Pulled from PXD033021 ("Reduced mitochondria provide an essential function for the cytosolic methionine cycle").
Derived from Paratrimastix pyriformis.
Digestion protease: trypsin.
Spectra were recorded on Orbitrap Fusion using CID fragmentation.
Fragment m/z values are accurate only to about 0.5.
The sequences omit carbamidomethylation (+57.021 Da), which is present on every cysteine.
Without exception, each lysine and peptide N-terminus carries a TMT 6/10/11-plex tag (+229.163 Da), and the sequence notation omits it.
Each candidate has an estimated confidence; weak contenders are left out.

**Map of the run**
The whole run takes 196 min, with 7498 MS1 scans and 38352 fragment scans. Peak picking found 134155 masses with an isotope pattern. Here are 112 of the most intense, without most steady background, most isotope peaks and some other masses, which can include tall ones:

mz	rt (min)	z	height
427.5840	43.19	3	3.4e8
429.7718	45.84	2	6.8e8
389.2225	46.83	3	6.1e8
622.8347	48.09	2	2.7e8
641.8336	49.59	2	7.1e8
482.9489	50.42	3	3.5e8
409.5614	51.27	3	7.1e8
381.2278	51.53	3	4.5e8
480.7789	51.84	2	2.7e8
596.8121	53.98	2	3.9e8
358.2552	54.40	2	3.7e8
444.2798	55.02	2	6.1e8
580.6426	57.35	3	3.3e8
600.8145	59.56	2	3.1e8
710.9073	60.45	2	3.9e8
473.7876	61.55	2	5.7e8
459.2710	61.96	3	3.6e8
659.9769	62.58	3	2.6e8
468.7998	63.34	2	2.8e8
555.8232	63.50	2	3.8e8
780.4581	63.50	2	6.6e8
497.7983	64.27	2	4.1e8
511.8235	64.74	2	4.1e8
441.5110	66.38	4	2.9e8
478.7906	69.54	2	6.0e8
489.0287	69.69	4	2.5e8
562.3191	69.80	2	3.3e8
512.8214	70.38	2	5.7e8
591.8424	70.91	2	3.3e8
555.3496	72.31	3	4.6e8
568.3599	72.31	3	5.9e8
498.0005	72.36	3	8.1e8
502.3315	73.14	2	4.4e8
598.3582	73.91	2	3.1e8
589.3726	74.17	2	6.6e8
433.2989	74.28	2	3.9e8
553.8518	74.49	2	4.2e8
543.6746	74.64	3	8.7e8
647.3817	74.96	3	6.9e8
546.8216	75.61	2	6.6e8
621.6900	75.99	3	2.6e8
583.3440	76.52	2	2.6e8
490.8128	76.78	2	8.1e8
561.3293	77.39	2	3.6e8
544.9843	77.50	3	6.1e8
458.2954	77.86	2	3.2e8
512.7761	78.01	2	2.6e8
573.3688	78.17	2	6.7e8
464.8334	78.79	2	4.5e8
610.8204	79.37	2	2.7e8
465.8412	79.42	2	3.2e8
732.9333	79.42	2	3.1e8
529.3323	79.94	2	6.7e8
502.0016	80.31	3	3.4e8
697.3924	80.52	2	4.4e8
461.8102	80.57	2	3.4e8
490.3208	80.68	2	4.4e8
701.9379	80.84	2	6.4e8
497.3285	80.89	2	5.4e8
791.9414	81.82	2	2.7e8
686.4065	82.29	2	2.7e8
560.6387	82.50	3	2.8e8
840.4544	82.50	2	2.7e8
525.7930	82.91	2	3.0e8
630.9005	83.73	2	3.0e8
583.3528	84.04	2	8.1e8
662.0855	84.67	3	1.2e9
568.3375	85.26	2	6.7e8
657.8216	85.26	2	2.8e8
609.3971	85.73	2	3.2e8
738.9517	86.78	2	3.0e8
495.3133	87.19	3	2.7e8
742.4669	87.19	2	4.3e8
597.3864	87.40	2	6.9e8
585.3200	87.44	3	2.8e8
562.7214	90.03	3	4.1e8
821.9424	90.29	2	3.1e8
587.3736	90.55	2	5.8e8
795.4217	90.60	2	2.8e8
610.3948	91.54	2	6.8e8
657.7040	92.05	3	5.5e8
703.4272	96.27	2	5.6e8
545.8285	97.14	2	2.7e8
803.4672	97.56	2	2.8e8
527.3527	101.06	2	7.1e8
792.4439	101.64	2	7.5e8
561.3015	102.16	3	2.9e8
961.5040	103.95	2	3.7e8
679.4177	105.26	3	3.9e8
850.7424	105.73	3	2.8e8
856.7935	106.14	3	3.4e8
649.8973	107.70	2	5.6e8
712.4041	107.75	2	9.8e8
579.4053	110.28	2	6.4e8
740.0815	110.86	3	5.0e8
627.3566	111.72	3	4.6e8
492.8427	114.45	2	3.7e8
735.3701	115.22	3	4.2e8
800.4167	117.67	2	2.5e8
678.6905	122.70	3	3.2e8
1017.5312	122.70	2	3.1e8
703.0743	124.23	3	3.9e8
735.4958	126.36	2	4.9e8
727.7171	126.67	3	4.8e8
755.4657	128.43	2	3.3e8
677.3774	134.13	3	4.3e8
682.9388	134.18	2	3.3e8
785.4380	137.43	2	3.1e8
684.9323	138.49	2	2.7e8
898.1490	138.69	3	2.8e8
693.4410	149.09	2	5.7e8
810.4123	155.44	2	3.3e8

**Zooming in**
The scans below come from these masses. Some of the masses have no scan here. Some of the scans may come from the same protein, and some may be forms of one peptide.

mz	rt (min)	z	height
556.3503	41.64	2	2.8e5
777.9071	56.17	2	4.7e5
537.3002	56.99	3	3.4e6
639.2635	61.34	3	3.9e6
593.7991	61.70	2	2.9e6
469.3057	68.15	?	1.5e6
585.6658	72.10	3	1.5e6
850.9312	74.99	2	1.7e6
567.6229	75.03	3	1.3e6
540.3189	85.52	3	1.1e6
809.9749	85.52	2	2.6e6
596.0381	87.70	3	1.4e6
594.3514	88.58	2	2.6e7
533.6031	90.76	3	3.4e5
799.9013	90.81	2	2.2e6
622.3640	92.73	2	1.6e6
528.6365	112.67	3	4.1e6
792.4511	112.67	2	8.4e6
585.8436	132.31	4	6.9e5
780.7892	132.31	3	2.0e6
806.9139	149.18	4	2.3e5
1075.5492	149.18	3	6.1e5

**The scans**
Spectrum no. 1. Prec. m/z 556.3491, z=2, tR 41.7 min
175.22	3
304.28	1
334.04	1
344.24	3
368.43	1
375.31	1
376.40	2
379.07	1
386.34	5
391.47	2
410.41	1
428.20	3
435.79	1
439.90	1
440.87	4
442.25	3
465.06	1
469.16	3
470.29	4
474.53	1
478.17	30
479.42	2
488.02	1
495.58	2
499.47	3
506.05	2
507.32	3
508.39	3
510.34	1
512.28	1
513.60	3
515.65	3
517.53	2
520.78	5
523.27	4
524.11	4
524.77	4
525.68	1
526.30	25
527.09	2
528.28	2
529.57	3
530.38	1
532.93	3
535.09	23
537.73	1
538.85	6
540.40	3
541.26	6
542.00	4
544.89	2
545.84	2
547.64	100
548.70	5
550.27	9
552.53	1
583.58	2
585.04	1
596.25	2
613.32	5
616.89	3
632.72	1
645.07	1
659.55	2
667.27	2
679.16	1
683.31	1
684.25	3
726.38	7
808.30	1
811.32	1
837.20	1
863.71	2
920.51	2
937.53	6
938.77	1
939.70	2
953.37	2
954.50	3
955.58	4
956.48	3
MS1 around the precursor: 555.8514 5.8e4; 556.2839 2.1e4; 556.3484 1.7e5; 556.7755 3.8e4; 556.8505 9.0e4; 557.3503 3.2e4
Explained peaks:
ion	m/z
y1 +R	175.22
y4 +PVG	428.20
y7 +LNA	726.38
b1 +R	386.34
b2 +L	499.47
b7	937.53
precursor-H2O++	547.64
Call: RLNAPVGR
Confidence: medium

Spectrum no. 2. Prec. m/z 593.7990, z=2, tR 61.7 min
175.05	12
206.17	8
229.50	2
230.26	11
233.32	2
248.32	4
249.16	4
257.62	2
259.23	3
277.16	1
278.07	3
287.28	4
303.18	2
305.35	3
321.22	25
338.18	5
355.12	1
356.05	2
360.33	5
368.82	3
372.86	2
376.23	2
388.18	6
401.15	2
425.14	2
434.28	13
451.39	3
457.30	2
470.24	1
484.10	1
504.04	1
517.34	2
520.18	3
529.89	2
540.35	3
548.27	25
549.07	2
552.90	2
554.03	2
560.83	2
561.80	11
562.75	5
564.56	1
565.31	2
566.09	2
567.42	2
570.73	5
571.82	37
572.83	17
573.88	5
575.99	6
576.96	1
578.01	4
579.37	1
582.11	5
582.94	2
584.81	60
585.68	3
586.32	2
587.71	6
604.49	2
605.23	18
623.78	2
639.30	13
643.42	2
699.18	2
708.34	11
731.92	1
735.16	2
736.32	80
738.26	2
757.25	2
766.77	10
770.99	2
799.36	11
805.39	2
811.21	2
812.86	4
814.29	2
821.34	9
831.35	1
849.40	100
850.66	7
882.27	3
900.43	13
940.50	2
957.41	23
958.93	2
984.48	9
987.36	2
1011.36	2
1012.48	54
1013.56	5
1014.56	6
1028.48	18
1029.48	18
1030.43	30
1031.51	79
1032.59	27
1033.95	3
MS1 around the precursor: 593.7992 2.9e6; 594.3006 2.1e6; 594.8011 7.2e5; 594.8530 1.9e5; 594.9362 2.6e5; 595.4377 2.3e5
Explained peaks:
ion	m/z
y1 +R	175.05
y2 +Y	338.18
y3 +L	451.39
y5 +GM	639.30
y6 +C	799.36
y7 +T	900.43
b1 +G	287.28
b2 +T	388.18
b3 +C	548.27
b4 +G	605.23
b5 +M	736.32
b6 +L	849.40
b7 +Y	1012.48
y2-NH3	321.22
y3-NH3	434.28
a1	259.23
a2	360.33
a3	520.18
a5	708.34
a7	984.48
precursor-H2O++	584.81
b3 13C	549.07
b7 13C	1013.56
Call: GTCGMLYR
Confidence: high

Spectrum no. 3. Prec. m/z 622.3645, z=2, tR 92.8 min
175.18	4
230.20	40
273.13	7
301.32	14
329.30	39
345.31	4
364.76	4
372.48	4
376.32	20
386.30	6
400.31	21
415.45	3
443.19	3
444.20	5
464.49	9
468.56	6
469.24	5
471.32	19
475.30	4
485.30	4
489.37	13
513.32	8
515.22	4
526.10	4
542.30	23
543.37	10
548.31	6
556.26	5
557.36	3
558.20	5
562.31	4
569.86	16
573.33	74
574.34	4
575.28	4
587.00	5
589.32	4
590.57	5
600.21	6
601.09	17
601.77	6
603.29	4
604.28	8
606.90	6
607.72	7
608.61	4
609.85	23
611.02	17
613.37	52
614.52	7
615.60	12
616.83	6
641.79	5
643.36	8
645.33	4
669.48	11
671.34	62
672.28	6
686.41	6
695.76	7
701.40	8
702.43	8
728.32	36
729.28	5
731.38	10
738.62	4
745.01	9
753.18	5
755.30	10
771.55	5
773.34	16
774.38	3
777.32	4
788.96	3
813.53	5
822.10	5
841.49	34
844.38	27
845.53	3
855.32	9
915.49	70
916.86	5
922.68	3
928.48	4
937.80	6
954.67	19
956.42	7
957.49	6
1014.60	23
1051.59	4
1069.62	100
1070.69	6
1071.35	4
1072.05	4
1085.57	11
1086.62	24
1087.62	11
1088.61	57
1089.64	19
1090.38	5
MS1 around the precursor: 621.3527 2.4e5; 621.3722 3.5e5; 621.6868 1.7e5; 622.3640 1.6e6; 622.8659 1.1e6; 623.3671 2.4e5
Explained peaks:
ion	m/z
y1 +R	175.18
y5	573.33
y7 +AE	773.34
y8 +A	844.38
y9 +A	915.49
b1 +V	329.30
b2 +A	400.31
b3 +A	471.32
b4 +A	542.30
b5 +E	671.34
b6 +G	728.32
b7 +L	841.49
b8 +L	954.67
b9 +D	1069.62
y2-NH3	273.13
y3-NH3	386.30
y5-NH3	556.26
b9-H2O	1051.59
a1	301.32
a5	643.36
a7	813.53
precursor-H2O++	613.37
b4 13C	543.37
y5 13C	574.34
b5 13C	672.28
b6 13C	729.28
y7 13C	774.38
y8 13C	845.53
b9 13C	1070.69
Call: VAAAEGLLDR
Confidence: high

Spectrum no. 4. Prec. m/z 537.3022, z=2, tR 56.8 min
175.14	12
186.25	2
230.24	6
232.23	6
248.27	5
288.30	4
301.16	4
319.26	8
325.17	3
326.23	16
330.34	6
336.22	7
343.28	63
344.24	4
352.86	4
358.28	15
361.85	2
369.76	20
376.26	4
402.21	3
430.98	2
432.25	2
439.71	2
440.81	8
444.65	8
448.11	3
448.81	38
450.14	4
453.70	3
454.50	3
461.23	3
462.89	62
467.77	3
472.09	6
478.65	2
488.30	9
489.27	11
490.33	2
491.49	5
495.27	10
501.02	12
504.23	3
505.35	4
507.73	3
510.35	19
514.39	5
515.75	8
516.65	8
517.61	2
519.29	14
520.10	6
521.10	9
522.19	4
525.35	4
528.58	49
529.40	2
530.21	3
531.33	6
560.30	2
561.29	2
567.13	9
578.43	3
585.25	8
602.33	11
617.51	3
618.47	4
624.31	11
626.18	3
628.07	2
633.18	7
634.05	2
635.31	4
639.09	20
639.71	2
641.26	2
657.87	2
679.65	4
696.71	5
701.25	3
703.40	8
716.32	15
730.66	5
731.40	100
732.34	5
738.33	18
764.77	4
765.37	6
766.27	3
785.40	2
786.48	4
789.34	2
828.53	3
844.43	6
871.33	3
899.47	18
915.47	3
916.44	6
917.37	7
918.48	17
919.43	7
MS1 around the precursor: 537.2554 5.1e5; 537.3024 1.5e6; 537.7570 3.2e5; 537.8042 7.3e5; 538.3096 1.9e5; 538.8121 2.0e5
Explained peaks:
ion	m/z
y1 +R	175.14
y3 +PA	343.28
y6 +MLE	716.32
b1 +Q	358.28
b2 +M	489.27
b3 +L	602.33
b4 +E	731.40
b5 +P	828.53
b6 +A	899.47
y3-H2O	325.17
y3-NH3	326.23
a2	461.23
precursor-H2O++	528.58
b2 13C	490.33
b4 13C	732.34
Call: QMLEPAR
Confidence: fairly high

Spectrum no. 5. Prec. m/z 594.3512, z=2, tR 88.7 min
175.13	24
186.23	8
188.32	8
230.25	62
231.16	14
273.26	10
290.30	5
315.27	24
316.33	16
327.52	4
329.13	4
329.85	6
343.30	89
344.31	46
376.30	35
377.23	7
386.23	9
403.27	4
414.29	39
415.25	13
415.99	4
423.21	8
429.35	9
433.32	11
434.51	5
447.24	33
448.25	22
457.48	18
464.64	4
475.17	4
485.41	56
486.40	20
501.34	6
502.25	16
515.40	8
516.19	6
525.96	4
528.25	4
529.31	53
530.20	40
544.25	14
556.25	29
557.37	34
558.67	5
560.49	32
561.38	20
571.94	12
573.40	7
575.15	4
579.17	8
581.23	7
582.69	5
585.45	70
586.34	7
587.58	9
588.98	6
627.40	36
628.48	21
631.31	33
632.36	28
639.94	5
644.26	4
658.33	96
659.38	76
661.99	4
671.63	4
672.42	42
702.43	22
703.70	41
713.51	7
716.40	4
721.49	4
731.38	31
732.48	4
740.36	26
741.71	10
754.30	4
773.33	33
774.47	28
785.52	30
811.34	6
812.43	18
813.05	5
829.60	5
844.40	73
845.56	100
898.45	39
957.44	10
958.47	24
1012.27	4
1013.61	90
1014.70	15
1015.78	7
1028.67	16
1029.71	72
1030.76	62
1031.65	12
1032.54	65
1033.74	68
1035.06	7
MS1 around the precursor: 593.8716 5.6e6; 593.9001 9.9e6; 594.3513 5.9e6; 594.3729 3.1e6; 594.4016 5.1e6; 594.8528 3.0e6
Explained peaks:
ion	m/z
y1 +R	175.13
y2 +D	290.30
y3 +I	403.27
y6 +SQL	731.38
y7 +I	844.40
b2 +NI	457.48
b3 +S	544.25
b4 +Q	672.42
b5 +L	785.52
b6 +I	898.45
b7 +D	1013.61
y3-NH3	386.23
y6-H2O	713.51
a2	429.35
precursor-H2O++	585.45
y6 13C	732.48
b7 13C	1014.70
Call: NISQLIDR
Confidence: fairly high

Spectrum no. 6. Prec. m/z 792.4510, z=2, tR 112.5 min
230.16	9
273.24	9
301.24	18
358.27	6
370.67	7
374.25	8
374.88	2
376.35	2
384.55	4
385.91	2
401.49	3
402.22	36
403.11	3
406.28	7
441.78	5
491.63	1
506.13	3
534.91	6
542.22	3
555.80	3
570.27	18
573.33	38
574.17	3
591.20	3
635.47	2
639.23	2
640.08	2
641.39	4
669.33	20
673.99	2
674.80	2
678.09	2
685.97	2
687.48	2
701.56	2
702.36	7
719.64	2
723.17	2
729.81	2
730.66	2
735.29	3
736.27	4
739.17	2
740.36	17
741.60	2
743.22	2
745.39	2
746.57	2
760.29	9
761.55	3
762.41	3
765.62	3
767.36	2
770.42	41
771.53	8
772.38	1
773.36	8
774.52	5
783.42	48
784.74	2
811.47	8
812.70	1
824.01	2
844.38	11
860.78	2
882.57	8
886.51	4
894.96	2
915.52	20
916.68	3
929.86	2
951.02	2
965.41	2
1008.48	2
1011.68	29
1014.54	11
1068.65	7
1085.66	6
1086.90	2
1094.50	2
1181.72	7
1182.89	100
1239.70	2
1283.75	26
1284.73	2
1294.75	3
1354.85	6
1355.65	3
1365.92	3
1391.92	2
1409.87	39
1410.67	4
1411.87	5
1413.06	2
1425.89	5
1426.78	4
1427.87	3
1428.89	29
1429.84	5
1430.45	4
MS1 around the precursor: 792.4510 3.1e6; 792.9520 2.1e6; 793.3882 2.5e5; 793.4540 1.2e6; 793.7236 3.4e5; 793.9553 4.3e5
Against scan 3, the neutral mass is about 340.17 Da heavier. The peaks in common include that scan's y5, y7, y8 and y9. Shifted by that mass: scan 3's b1 to 669.33 (b5 here), b2 to 740.36 (b6 here), b3 to 811.47 (b7 here), b4 to 882.57 (b8 here), b5 to 1011.68 (b9 here).
Explained peaks:
ion	m/z
y5	573.33
y6 +E	702.36
y7 +A	773.36
y8 +A	844.38
y9 +A	915.52
y10 +V	1014.54
y11 +A	1085.66
y12 +P	1182.89
y13 +T	1283.75
b1 +A	301.24
b2 +T	402.22
b4 +PA	570.27
b5 +V	669.33
b6 +A	740.36
b7 +A	811.47
b8 +A	882.57
b9 +E	1011.68
b11 +GL	1181.72
b12 +L	1294.75
b13 +D	1409.87
a1	273.24
a2	374.25
a4	542.22
a5	641.39
precursor-H2O++	783.42
y5 13C	574.17
y7 13C	774.52
y9 13C	916.68
y13 13C	1284.73
Call: ATPAVAAAEGLLDR
Confidence: high

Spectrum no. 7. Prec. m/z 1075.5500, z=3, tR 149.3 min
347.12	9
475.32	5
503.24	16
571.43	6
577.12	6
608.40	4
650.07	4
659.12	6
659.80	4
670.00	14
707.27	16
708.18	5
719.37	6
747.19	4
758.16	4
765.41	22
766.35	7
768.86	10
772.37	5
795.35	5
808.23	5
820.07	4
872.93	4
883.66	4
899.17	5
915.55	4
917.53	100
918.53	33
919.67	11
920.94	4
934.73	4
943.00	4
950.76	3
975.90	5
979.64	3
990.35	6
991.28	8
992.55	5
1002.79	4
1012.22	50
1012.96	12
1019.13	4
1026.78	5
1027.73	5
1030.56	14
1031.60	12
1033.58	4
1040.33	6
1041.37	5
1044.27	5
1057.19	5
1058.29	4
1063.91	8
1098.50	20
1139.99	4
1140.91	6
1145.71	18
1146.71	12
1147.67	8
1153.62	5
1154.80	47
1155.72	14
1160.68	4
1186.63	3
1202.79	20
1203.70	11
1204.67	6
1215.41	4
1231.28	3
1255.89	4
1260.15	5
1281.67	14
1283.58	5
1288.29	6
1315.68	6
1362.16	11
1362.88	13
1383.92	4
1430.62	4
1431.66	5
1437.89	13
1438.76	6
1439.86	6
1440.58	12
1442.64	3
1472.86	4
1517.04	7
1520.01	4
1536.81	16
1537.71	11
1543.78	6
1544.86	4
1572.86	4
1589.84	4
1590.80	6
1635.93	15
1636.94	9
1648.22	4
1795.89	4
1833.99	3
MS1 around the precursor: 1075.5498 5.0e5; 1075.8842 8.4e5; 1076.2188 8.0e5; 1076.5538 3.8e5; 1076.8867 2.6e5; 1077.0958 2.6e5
Explained peaks:
ion	m/z
y3 +TAR	347.12
y5 +GV	503.24
y7 +GF	707.27
y9 +PL	917.53
y10 +L	1030.56
y11 +D	1145.71
y12 +G	1202.79
y13 +L	1315.68
y15 +CN	1589.84
b5	765.41
b8 +PQY	1153.62
b9 +Q	1281.67
b10++ +G	670.00
b11 +V	1437.89
b12 +V	1536.81
b12++	768.86
b13 +V	1635.93
b14 +C	1795.89
b16++ +NL	1012.22
b18++ +GD	1098.50
b19++ +L	1154.80
b22++ +PLG	1288.29
b23++ +F	1362.16
b25++ +GV	1439.86
y7 13C	708.18
b5 13C	766.35
y9 13C	918.53
y11 13C	1146.71
y12 13C	1203.70
b11 13C	1438.76
b12 13C	1537.71
b13 13C	1636.94
Call: M(ox)TEGTPQYQGVVVCNLGDLPLGFGVTAR
Confidence: high

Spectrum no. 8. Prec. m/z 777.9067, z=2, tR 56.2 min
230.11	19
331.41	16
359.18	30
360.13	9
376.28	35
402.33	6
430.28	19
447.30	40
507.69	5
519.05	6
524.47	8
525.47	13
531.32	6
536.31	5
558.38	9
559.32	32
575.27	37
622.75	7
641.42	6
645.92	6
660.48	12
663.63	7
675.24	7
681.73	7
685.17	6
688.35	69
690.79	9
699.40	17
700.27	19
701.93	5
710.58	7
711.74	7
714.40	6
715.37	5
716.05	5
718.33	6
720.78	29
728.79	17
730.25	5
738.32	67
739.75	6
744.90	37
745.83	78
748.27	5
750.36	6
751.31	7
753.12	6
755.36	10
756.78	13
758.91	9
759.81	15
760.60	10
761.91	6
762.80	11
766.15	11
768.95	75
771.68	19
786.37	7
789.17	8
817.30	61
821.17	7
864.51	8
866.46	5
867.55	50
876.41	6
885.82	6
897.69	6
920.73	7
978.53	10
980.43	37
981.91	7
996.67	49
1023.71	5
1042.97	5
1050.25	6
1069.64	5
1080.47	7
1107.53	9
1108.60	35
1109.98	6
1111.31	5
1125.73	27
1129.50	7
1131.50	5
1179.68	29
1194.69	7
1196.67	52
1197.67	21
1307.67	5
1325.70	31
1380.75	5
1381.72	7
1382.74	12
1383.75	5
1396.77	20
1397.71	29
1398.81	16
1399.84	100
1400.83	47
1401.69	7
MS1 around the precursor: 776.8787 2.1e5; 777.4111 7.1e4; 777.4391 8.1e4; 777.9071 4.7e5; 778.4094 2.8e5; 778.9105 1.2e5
Explained peaks:
ion	m/z
y1 +K	376.28
y2 +A	447.30
y3 +Q	575.27
y4 +Y	738.32
y5 +E	867.55
y6 +E	996.67
y7 +E	1125.73
y8 +A	1196.67
b1 +E	359.18
b2 +A	430.28
b3 +E	559.32
b4 +E	688.35
b5 +E	817.30
b6 +Y	980.43
b7 +Q	1108.60
y3-NH3	558.38
y6-H2O	978.53
y7-H2O	1107.53
a1	331.41
a2	402.33
a3	531.32
a7	1080.47
b8 or y8-NH3	1179.68
precursor-H2O++	768.95
b1 13C	360.13
y8 13C	1197.67
Call: EAEEEYQAK
Confidence: high

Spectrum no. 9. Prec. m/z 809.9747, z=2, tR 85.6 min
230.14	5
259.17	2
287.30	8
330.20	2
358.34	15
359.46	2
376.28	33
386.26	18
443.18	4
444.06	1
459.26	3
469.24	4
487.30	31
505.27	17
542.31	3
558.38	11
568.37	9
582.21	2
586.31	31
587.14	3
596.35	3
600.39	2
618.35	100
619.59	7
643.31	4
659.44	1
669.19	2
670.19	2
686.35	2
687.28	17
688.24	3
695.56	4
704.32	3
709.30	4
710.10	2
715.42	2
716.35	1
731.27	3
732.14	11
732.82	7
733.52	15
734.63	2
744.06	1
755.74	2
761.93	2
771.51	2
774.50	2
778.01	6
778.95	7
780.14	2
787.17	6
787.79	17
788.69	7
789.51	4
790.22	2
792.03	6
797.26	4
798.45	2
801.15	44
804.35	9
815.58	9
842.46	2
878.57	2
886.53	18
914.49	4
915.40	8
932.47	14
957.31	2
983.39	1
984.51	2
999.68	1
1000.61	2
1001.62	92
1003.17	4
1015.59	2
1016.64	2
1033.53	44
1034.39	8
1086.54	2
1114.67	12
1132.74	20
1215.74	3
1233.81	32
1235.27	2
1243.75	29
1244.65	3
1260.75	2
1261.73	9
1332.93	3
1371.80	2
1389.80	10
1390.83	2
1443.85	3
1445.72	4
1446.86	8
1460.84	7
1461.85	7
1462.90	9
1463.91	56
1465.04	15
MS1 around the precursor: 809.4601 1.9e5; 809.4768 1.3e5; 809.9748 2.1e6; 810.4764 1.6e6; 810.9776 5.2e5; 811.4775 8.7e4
Explained peaks:
ion	m/z
y1 +K	376.28
y2 +E	505.27
y3 +L	618.35
y4 +D	733.52
y5 +A	804.35
y6 +Q	932.47
y7 +T	1033.53
y8 +V	1132.74
y9 +T	1233.81
y10 +V	1332.93
b1 +G	287.30
b2 +V	386.26
b3 +T	487.30
b4 +V	586.31
b5 +T	687.28
b6 +Q	815.58
b7 +A	886.53
b8 +D	1001.62
b9 +L	1114.67
b10 +E	1243.75
y3-H2O	600.39
y6-H2O	914.49
y6-NH3	915.40
b3-H2O	469.24
b4-H2O	568.37
b8-NH3	984.51
a3	459.26
a4	558.38
a2 or y1-H2O	358.34
precursor-H2O++	801.15
b4 13C	587.14
b5 13C	688.24
y4 13C	734.63
y7 13C	1034.39
b10 13C	1244.65
Call: GVTVTQADLEK
Confidence: high

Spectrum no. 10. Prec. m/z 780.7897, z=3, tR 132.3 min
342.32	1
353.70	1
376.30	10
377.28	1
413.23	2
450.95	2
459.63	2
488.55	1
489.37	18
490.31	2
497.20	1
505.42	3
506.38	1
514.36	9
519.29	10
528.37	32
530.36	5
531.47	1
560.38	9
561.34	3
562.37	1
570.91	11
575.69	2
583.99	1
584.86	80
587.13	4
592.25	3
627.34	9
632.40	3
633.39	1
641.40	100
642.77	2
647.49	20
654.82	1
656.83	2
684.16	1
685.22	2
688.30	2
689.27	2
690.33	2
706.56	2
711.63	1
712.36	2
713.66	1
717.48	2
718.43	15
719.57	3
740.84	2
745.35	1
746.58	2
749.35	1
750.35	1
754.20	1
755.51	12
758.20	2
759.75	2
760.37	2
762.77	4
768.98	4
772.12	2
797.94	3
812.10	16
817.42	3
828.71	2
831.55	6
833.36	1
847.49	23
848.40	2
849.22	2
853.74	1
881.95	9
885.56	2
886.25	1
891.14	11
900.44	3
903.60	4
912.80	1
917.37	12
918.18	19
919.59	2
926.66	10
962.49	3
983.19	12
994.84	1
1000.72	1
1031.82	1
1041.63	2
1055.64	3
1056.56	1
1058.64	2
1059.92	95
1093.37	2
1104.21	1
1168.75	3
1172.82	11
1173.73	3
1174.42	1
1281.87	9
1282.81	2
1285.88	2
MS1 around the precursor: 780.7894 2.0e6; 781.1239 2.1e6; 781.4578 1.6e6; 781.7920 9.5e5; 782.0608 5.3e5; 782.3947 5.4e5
Explained peaks:
ion	m/z
y1 +K	376.30
y2 +I	489.37
y3 +A	560.38
y4 +S	647.49
y5 +A	718.43
y6 +L	831.55
y7 +M	962.49
y8++ +P	530.36
y9 +L	1172.82
y9++	587.13
y10 +L	1285.88
y12++ +TH	762.77
b3 +TFN	592.25
b5 +PQ	817.42
b7 +TH	1055.64
b7++	528.37
b8 +L	1168.75
b8++	584.86
b9 +L	1281.87
b9++	641.40
b11++ +PM	755.51
b12++ +L	812.10
b13++ +A	847.49
b14++ +S	891.14
b15++ +A	926.66
b16++ +I	983.19
y8-H2O	1041.63
b6-H2O	900.44
b9-H2O++	632.40
b14-H2O++	881.95
y1 13C	377.28
y2 13C	490.31
y3 13C	561.34
y5 13C	719.57
b7 13C	1056.56
y9 13C	1173.73
b9 13C	1282.81
Call: TFNPQTHLLPMLASAIK
Confidence: high

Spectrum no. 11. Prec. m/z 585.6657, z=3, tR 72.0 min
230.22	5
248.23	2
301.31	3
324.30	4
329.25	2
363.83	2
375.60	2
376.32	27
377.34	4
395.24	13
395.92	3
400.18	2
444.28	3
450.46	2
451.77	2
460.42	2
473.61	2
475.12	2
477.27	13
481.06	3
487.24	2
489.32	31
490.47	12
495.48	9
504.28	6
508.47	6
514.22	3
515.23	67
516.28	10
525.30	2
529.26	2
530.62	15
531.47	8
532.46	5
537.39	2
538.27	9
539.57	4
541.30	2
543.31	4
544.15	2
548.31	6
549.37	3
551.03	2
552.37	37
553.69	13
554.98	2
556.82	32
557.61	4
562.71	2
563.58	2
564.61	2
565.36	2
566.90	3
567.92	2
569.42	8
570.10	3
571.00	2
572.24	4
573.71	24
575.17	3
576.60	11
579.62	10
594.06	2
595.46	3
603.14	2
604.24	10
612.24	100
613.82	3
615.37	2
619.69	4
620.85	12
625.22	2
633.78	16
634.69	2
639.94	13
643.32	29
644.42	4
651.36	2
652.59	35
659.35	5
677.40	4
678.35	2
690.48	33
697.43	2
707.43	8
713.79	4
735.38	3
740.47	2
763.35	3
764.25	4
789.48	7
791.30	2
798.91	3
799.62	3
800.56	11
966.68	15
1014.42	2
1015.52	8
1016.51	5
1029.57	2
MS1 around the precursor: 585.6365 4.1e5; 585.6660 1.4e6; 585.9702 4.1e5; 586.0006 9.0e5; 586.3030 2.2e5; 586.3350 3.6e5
Explained peaks:
ion	m/z
y1 +K	376.32
y2 +L	489.32
y3 +Y	652.59
y4 +H	789.48
y4++	395.24
y6 +PE	1015.52
y6++	508.47
y7++ +P	556.82
y8++ +Q	620.85
b1 +V	329.25
b3 +AD	515.23
b4 +Q	643.32
b7 +PPE	966.68
b8++ +H	552.37
b9++ +Y	633.78
b10++ +L	690.48
precursor-H2O+++	579.62
y1 13C	377.34
y2 13C	490.47
b3 13C	516.28
b4 13C	644.42
y6 13C	1016.51
Call: VADQPPEHYLK
Confidence: high

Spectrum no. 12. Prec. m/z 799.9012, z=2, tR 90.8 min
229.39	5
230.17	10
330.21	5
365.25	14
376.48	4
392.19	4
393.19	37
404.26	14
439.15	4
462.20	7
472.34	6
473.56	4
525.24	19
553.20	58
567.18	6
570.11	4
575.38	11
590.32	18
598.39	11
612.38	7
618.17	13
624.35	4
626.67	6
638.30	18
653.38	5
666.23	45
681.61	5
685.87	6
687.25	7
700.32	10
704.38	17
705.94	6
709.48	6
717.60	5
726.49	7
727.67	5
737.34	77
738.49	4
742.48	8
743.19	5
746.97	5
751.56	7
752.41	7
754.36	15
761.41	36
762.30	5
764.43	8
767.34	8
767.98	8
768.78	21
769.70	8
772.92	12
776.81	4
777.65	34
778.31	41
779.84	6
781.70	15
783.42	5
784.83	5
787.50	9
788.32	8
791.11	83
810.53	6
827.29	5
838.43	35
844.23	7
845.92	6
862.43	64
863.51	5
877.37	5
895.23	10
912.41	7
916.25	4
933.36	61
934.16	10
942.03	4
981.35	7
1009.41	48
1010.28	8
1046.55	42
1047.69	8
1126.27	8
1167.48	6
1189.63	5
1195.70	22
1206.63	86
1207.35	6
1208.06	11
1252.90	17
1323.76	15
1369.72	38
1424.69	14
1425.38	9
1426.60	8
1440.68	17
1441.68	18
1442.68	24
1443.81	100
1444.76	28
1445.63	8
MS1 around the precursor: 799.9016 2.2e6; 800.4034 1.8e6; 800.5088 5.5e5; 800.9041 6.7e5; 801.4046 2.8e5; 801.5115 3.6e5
Explained peaks:
ion	m/z
y4	404.26
y5 +W	590.32
y6 +N	704.38
y7 +G	761.41
y8 +T	862.43
y9 +A	933.36
y10 +L	1046.55
y11 +C	1206.63
b1 +Y	393.19
b2 +C	553.20
b3 +L	666.23
b4 +A	737.34
b5 +T	838.43
b7 +GN	1009.41
b8 +W	1195.70
b10 +GA	1323.76
b11 +T	1424.69
y3-NH3	330.21
y6-NH3	687.25
y11-NH3	1189.63
b6-H2O	877.37
a1	365.25
a2	525.24
a3	638.30
a4	709.48
a5	810.53
precursor-H2O++	791.11
b4 13C	738.49
y7 13C	762.30
y8 13C	863.51
y9 13C	934.16
b7 13C	1010.28
y10 13C	1047.69
Call: YCLATGNWGATR
Confidence: high

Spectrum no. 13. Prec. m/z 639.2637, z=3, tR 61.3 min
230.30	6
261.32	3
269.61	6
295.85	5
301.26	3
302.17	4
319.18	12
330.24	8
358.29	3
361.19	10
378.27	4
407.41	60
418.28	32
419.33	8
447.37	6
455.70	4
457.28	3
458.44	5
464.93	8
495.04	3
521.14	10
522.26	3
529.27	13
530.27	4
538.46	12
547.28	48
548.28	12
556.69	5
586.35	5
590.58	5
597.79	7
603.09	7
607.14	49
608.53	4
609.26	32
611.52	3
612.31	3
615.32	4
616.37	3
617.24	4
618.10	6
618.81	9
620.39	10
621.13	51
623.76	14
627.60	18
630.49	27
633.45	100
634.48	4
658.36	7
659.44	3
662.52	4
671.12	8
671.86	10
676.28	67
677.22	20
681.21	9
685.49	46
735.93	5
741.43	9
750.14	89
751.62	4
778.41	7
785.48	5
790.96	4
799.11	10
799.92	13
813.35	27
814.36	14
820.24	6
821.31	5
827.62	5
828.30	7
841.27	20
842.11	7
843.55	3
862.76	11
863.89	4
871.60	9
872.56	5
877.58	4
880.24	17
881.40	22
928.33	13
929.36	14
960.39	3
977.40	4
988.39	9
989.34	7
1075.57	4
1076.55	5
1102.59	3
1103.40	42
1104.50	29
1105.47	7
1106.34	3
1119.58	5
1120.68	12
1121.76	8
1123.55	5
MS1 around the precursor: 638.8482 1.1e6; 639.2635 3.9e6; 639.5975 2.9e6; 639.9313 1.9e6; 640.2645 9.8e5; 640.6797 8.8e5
Explained peaks:
ion	m/z
y3 +GSR	319.18
y4 +V	418.28
y5 +E	547.28
y6 +E	676.28
y7 +H	813.35
y7++	407.41
y8 +D	928.33
y9++ +F	538.46
y12++ +CCC	778.41
b1 +M	361.19
b2 +C	521.14
b3 +C	681.21
b4 +C	841.27
b5 +F	988.39
b6 +D	1103.40
b7++ +H	621.13
b8++ +E	685.49
b9++ +E	750.14
b10++ +V	799.11
b12++ +GS	871.60
y10-H2O++	609.26
y5-H2O or y9-H2O++	529.27
precursor-H2O+++	633.45
y4 13C	419.33
b2 13C	522.26
y5 13C	548.28
y6 13C	677.22
y7 13C	814.36
b4 13C	842.11
b5 13C	989.34
b6 13C	1104.50
Call: MCCCFDHEEVGSR
Confidence: high

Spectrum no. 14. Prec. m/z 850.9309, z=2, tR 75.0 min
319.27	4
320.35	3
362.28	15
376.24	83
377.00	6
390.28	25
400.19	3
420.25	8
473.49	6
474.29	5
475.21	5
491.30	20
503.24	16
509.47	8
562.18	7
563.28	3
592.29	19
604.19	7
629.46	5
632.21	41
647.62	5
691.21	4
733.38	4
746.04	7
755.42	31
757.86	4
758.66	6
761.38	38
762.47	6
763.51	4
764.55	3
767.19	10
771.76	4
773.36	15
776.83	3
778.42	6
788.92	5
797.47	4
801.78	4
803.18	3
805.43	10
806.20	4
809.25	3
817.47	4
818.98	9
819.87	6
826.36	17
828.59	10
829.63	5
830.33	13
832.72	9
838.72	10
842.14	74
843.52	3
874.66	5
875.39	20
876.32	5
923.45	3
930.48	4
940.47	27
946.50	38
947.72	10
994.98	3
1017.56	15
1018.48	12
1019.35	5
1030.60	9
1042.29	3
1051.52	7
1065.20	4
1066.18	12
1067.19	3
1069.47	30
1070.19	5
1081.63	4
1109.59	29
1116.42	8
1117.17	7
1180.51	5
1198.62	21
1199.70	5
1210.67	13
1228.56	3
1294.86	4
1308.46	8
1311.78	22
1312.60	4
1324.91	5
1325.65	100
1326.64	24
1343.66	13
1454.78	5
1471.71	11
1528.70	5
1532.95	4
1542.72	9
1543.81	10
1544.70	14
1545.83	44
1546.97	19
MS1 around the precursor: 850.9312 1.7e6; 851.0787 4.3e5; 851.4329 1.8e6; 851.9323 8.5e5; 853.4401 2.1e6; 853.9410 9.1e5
Explained peaks:
ion	m/z
y1 +K	376.24
y2 +D	491.30
y3 +T	592.29
y4 +Y	755.42
y5 +A	826.36
y6 +N	940.47
y7 +E	1069.47
y8 +E	1198.62
y9 +L	1311.78
b1 +C	390.28
b2 +L	503.24
b3 +E	632.21
b4 +E	761.38
b5 +N	875.39
b6 +A	946.50
b7 +Y	1109.59
b8 +T	1210.67
b9 +D	1325.65
y6-NH3	923.45
y7-H2O	1051.52
y8-H2O	1180.51
b9-NH3	1308.46
a1	362.28
a3	604.19
a4	733.38
precursor-H2O++	842.14
b4 13C	762.47
b5 13C	876.32
y8 13C	1199.70
y9 13C	1312.60
b9 13C	1326.64
Call: CLEENAYTDK
Confidence: high

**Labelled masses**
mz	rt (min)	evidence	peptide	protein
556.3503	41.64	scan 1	RLNAPVGR (uncertain)	DNA-directed RNA polymerase subunit beta (A0ABQ8UHD9), if the peptide is right
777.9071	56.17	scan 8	EAEEEYQAK	Vesicle-fusing ATPase (A0ABQ8UGM4)
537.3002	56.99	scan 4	QMLEPAR	DNA-directed RNA polymerase subunit beta (A0ABQ8UHD9)
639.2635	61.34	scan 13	MCCCFDHEEVGSR	aspartyl aminopeptidase (A0ABQ8UV87)
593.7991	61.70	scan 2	GTCGMLYR	DNA-directed RNA polymerase subunit beta (A0ABQ8UHD9)
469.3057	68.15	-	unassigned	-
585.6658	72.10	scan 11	VADQPPEHYLK	Vesicle-fusing ATPase (A0ABQ8UGM4)
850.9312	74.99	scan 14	CLEENAYTDK	DNA-directed RNA polymerase subunit beta (A0ABQ8UHD9)
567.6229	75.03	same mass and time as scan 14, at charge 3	CLEENAYTDK	DNA-directed RNA polymerase subunit beta (A0ABQ8UHD9)
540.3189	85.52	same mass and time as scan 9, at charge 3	GVTVTQADLEK	Vesicle-fusing ATPase (A0ABQ8UGM4)
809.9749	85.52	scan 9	GVTVTQADLEK	Vesicle-fusing ATPase (A0ABQ8UGM4)
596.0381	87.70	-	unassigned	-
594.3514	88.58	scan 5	NISQLIDR	60S ribosome subunit biogenesis protein NIP7 homolog (A0ABQ8UL82)
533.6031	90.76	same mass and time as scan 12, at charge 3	YCLATGNWGATR	DNA-directed RNA polymerase subunit beta (A0ABQ8UHD9)
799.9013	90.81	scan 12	YCLATGNWGATR	DNA-directed RNA polymerase subunit beta (A0ABQ8UHD9)
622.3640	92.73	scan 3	VAAAEGLLDR	aspartyl aminopeptidase (A0ABQ8UV87)
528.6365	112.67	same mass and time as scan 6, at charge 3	ATPAVAAAEGLLDR	aspartyl aminopeptidase (A0ABQ8UV87)
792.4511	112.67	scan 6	ATPAVAAAEGLLDR	aspartyl aminopeptidase (A0ABQ8UV87)
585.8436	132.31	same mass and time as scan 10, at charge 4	TFNPQTHLLPMLASAIK	aspartyl aminopeptidase (A0ABQ8UV87)
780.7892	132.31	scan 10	TFNPQTHLLPMLASAIK	aspartyl aminopeptidase (A0ABQ8UV87)
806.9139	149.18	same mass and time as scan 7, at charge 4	M(ox)TEGTPQYQGVVVCNLGDLPLGFGVTAR	60S ribosome subunit biogenesis protein NIP7 homolog (A0ABQ8UL82)
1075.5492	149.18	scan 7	M(ox)TEGTPQYQGVVVCNLGDLPLGFGVTAR	60S ribosome subunit biogenesis protein NIP7 homolog (A0ABQ8UL82)

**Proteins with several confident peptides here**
- Scans 2, 4, 12 and 14: 4 peptides of DNA-directed RNA polymerase subunit beta (PAPYR_7509, A0ABQ8UHD9). These scans cover residues 76-82, 445-456, 691-700 and 949-956 of its 1202 residues. Scan 1 may belong here too.
- Scans 3, 6, 10 and 13: 4 peptides of aspartyl aminopeptidase (PAPYR_2883, A0ABQ8UV87). These scans cover residues 162-178, 265-277 and 297-310 of its 445 residues.
- Scans 5 and 7: 2 peptides of 60S ribosome subunit biogenesis protein NIP7 homolog (PAPYR_4302, A0ABQ8UL82). These scans cover residues 23-30 and 121-148 of its 180 residues.
- Scans 8, 9 and 11: 3 peptides of Vesicle-fusing ATPase (PAPYR_7015, A0ABQ8UGM4). These scans cover residues 8-18, 305-313 and 493-503 of its 845 residues.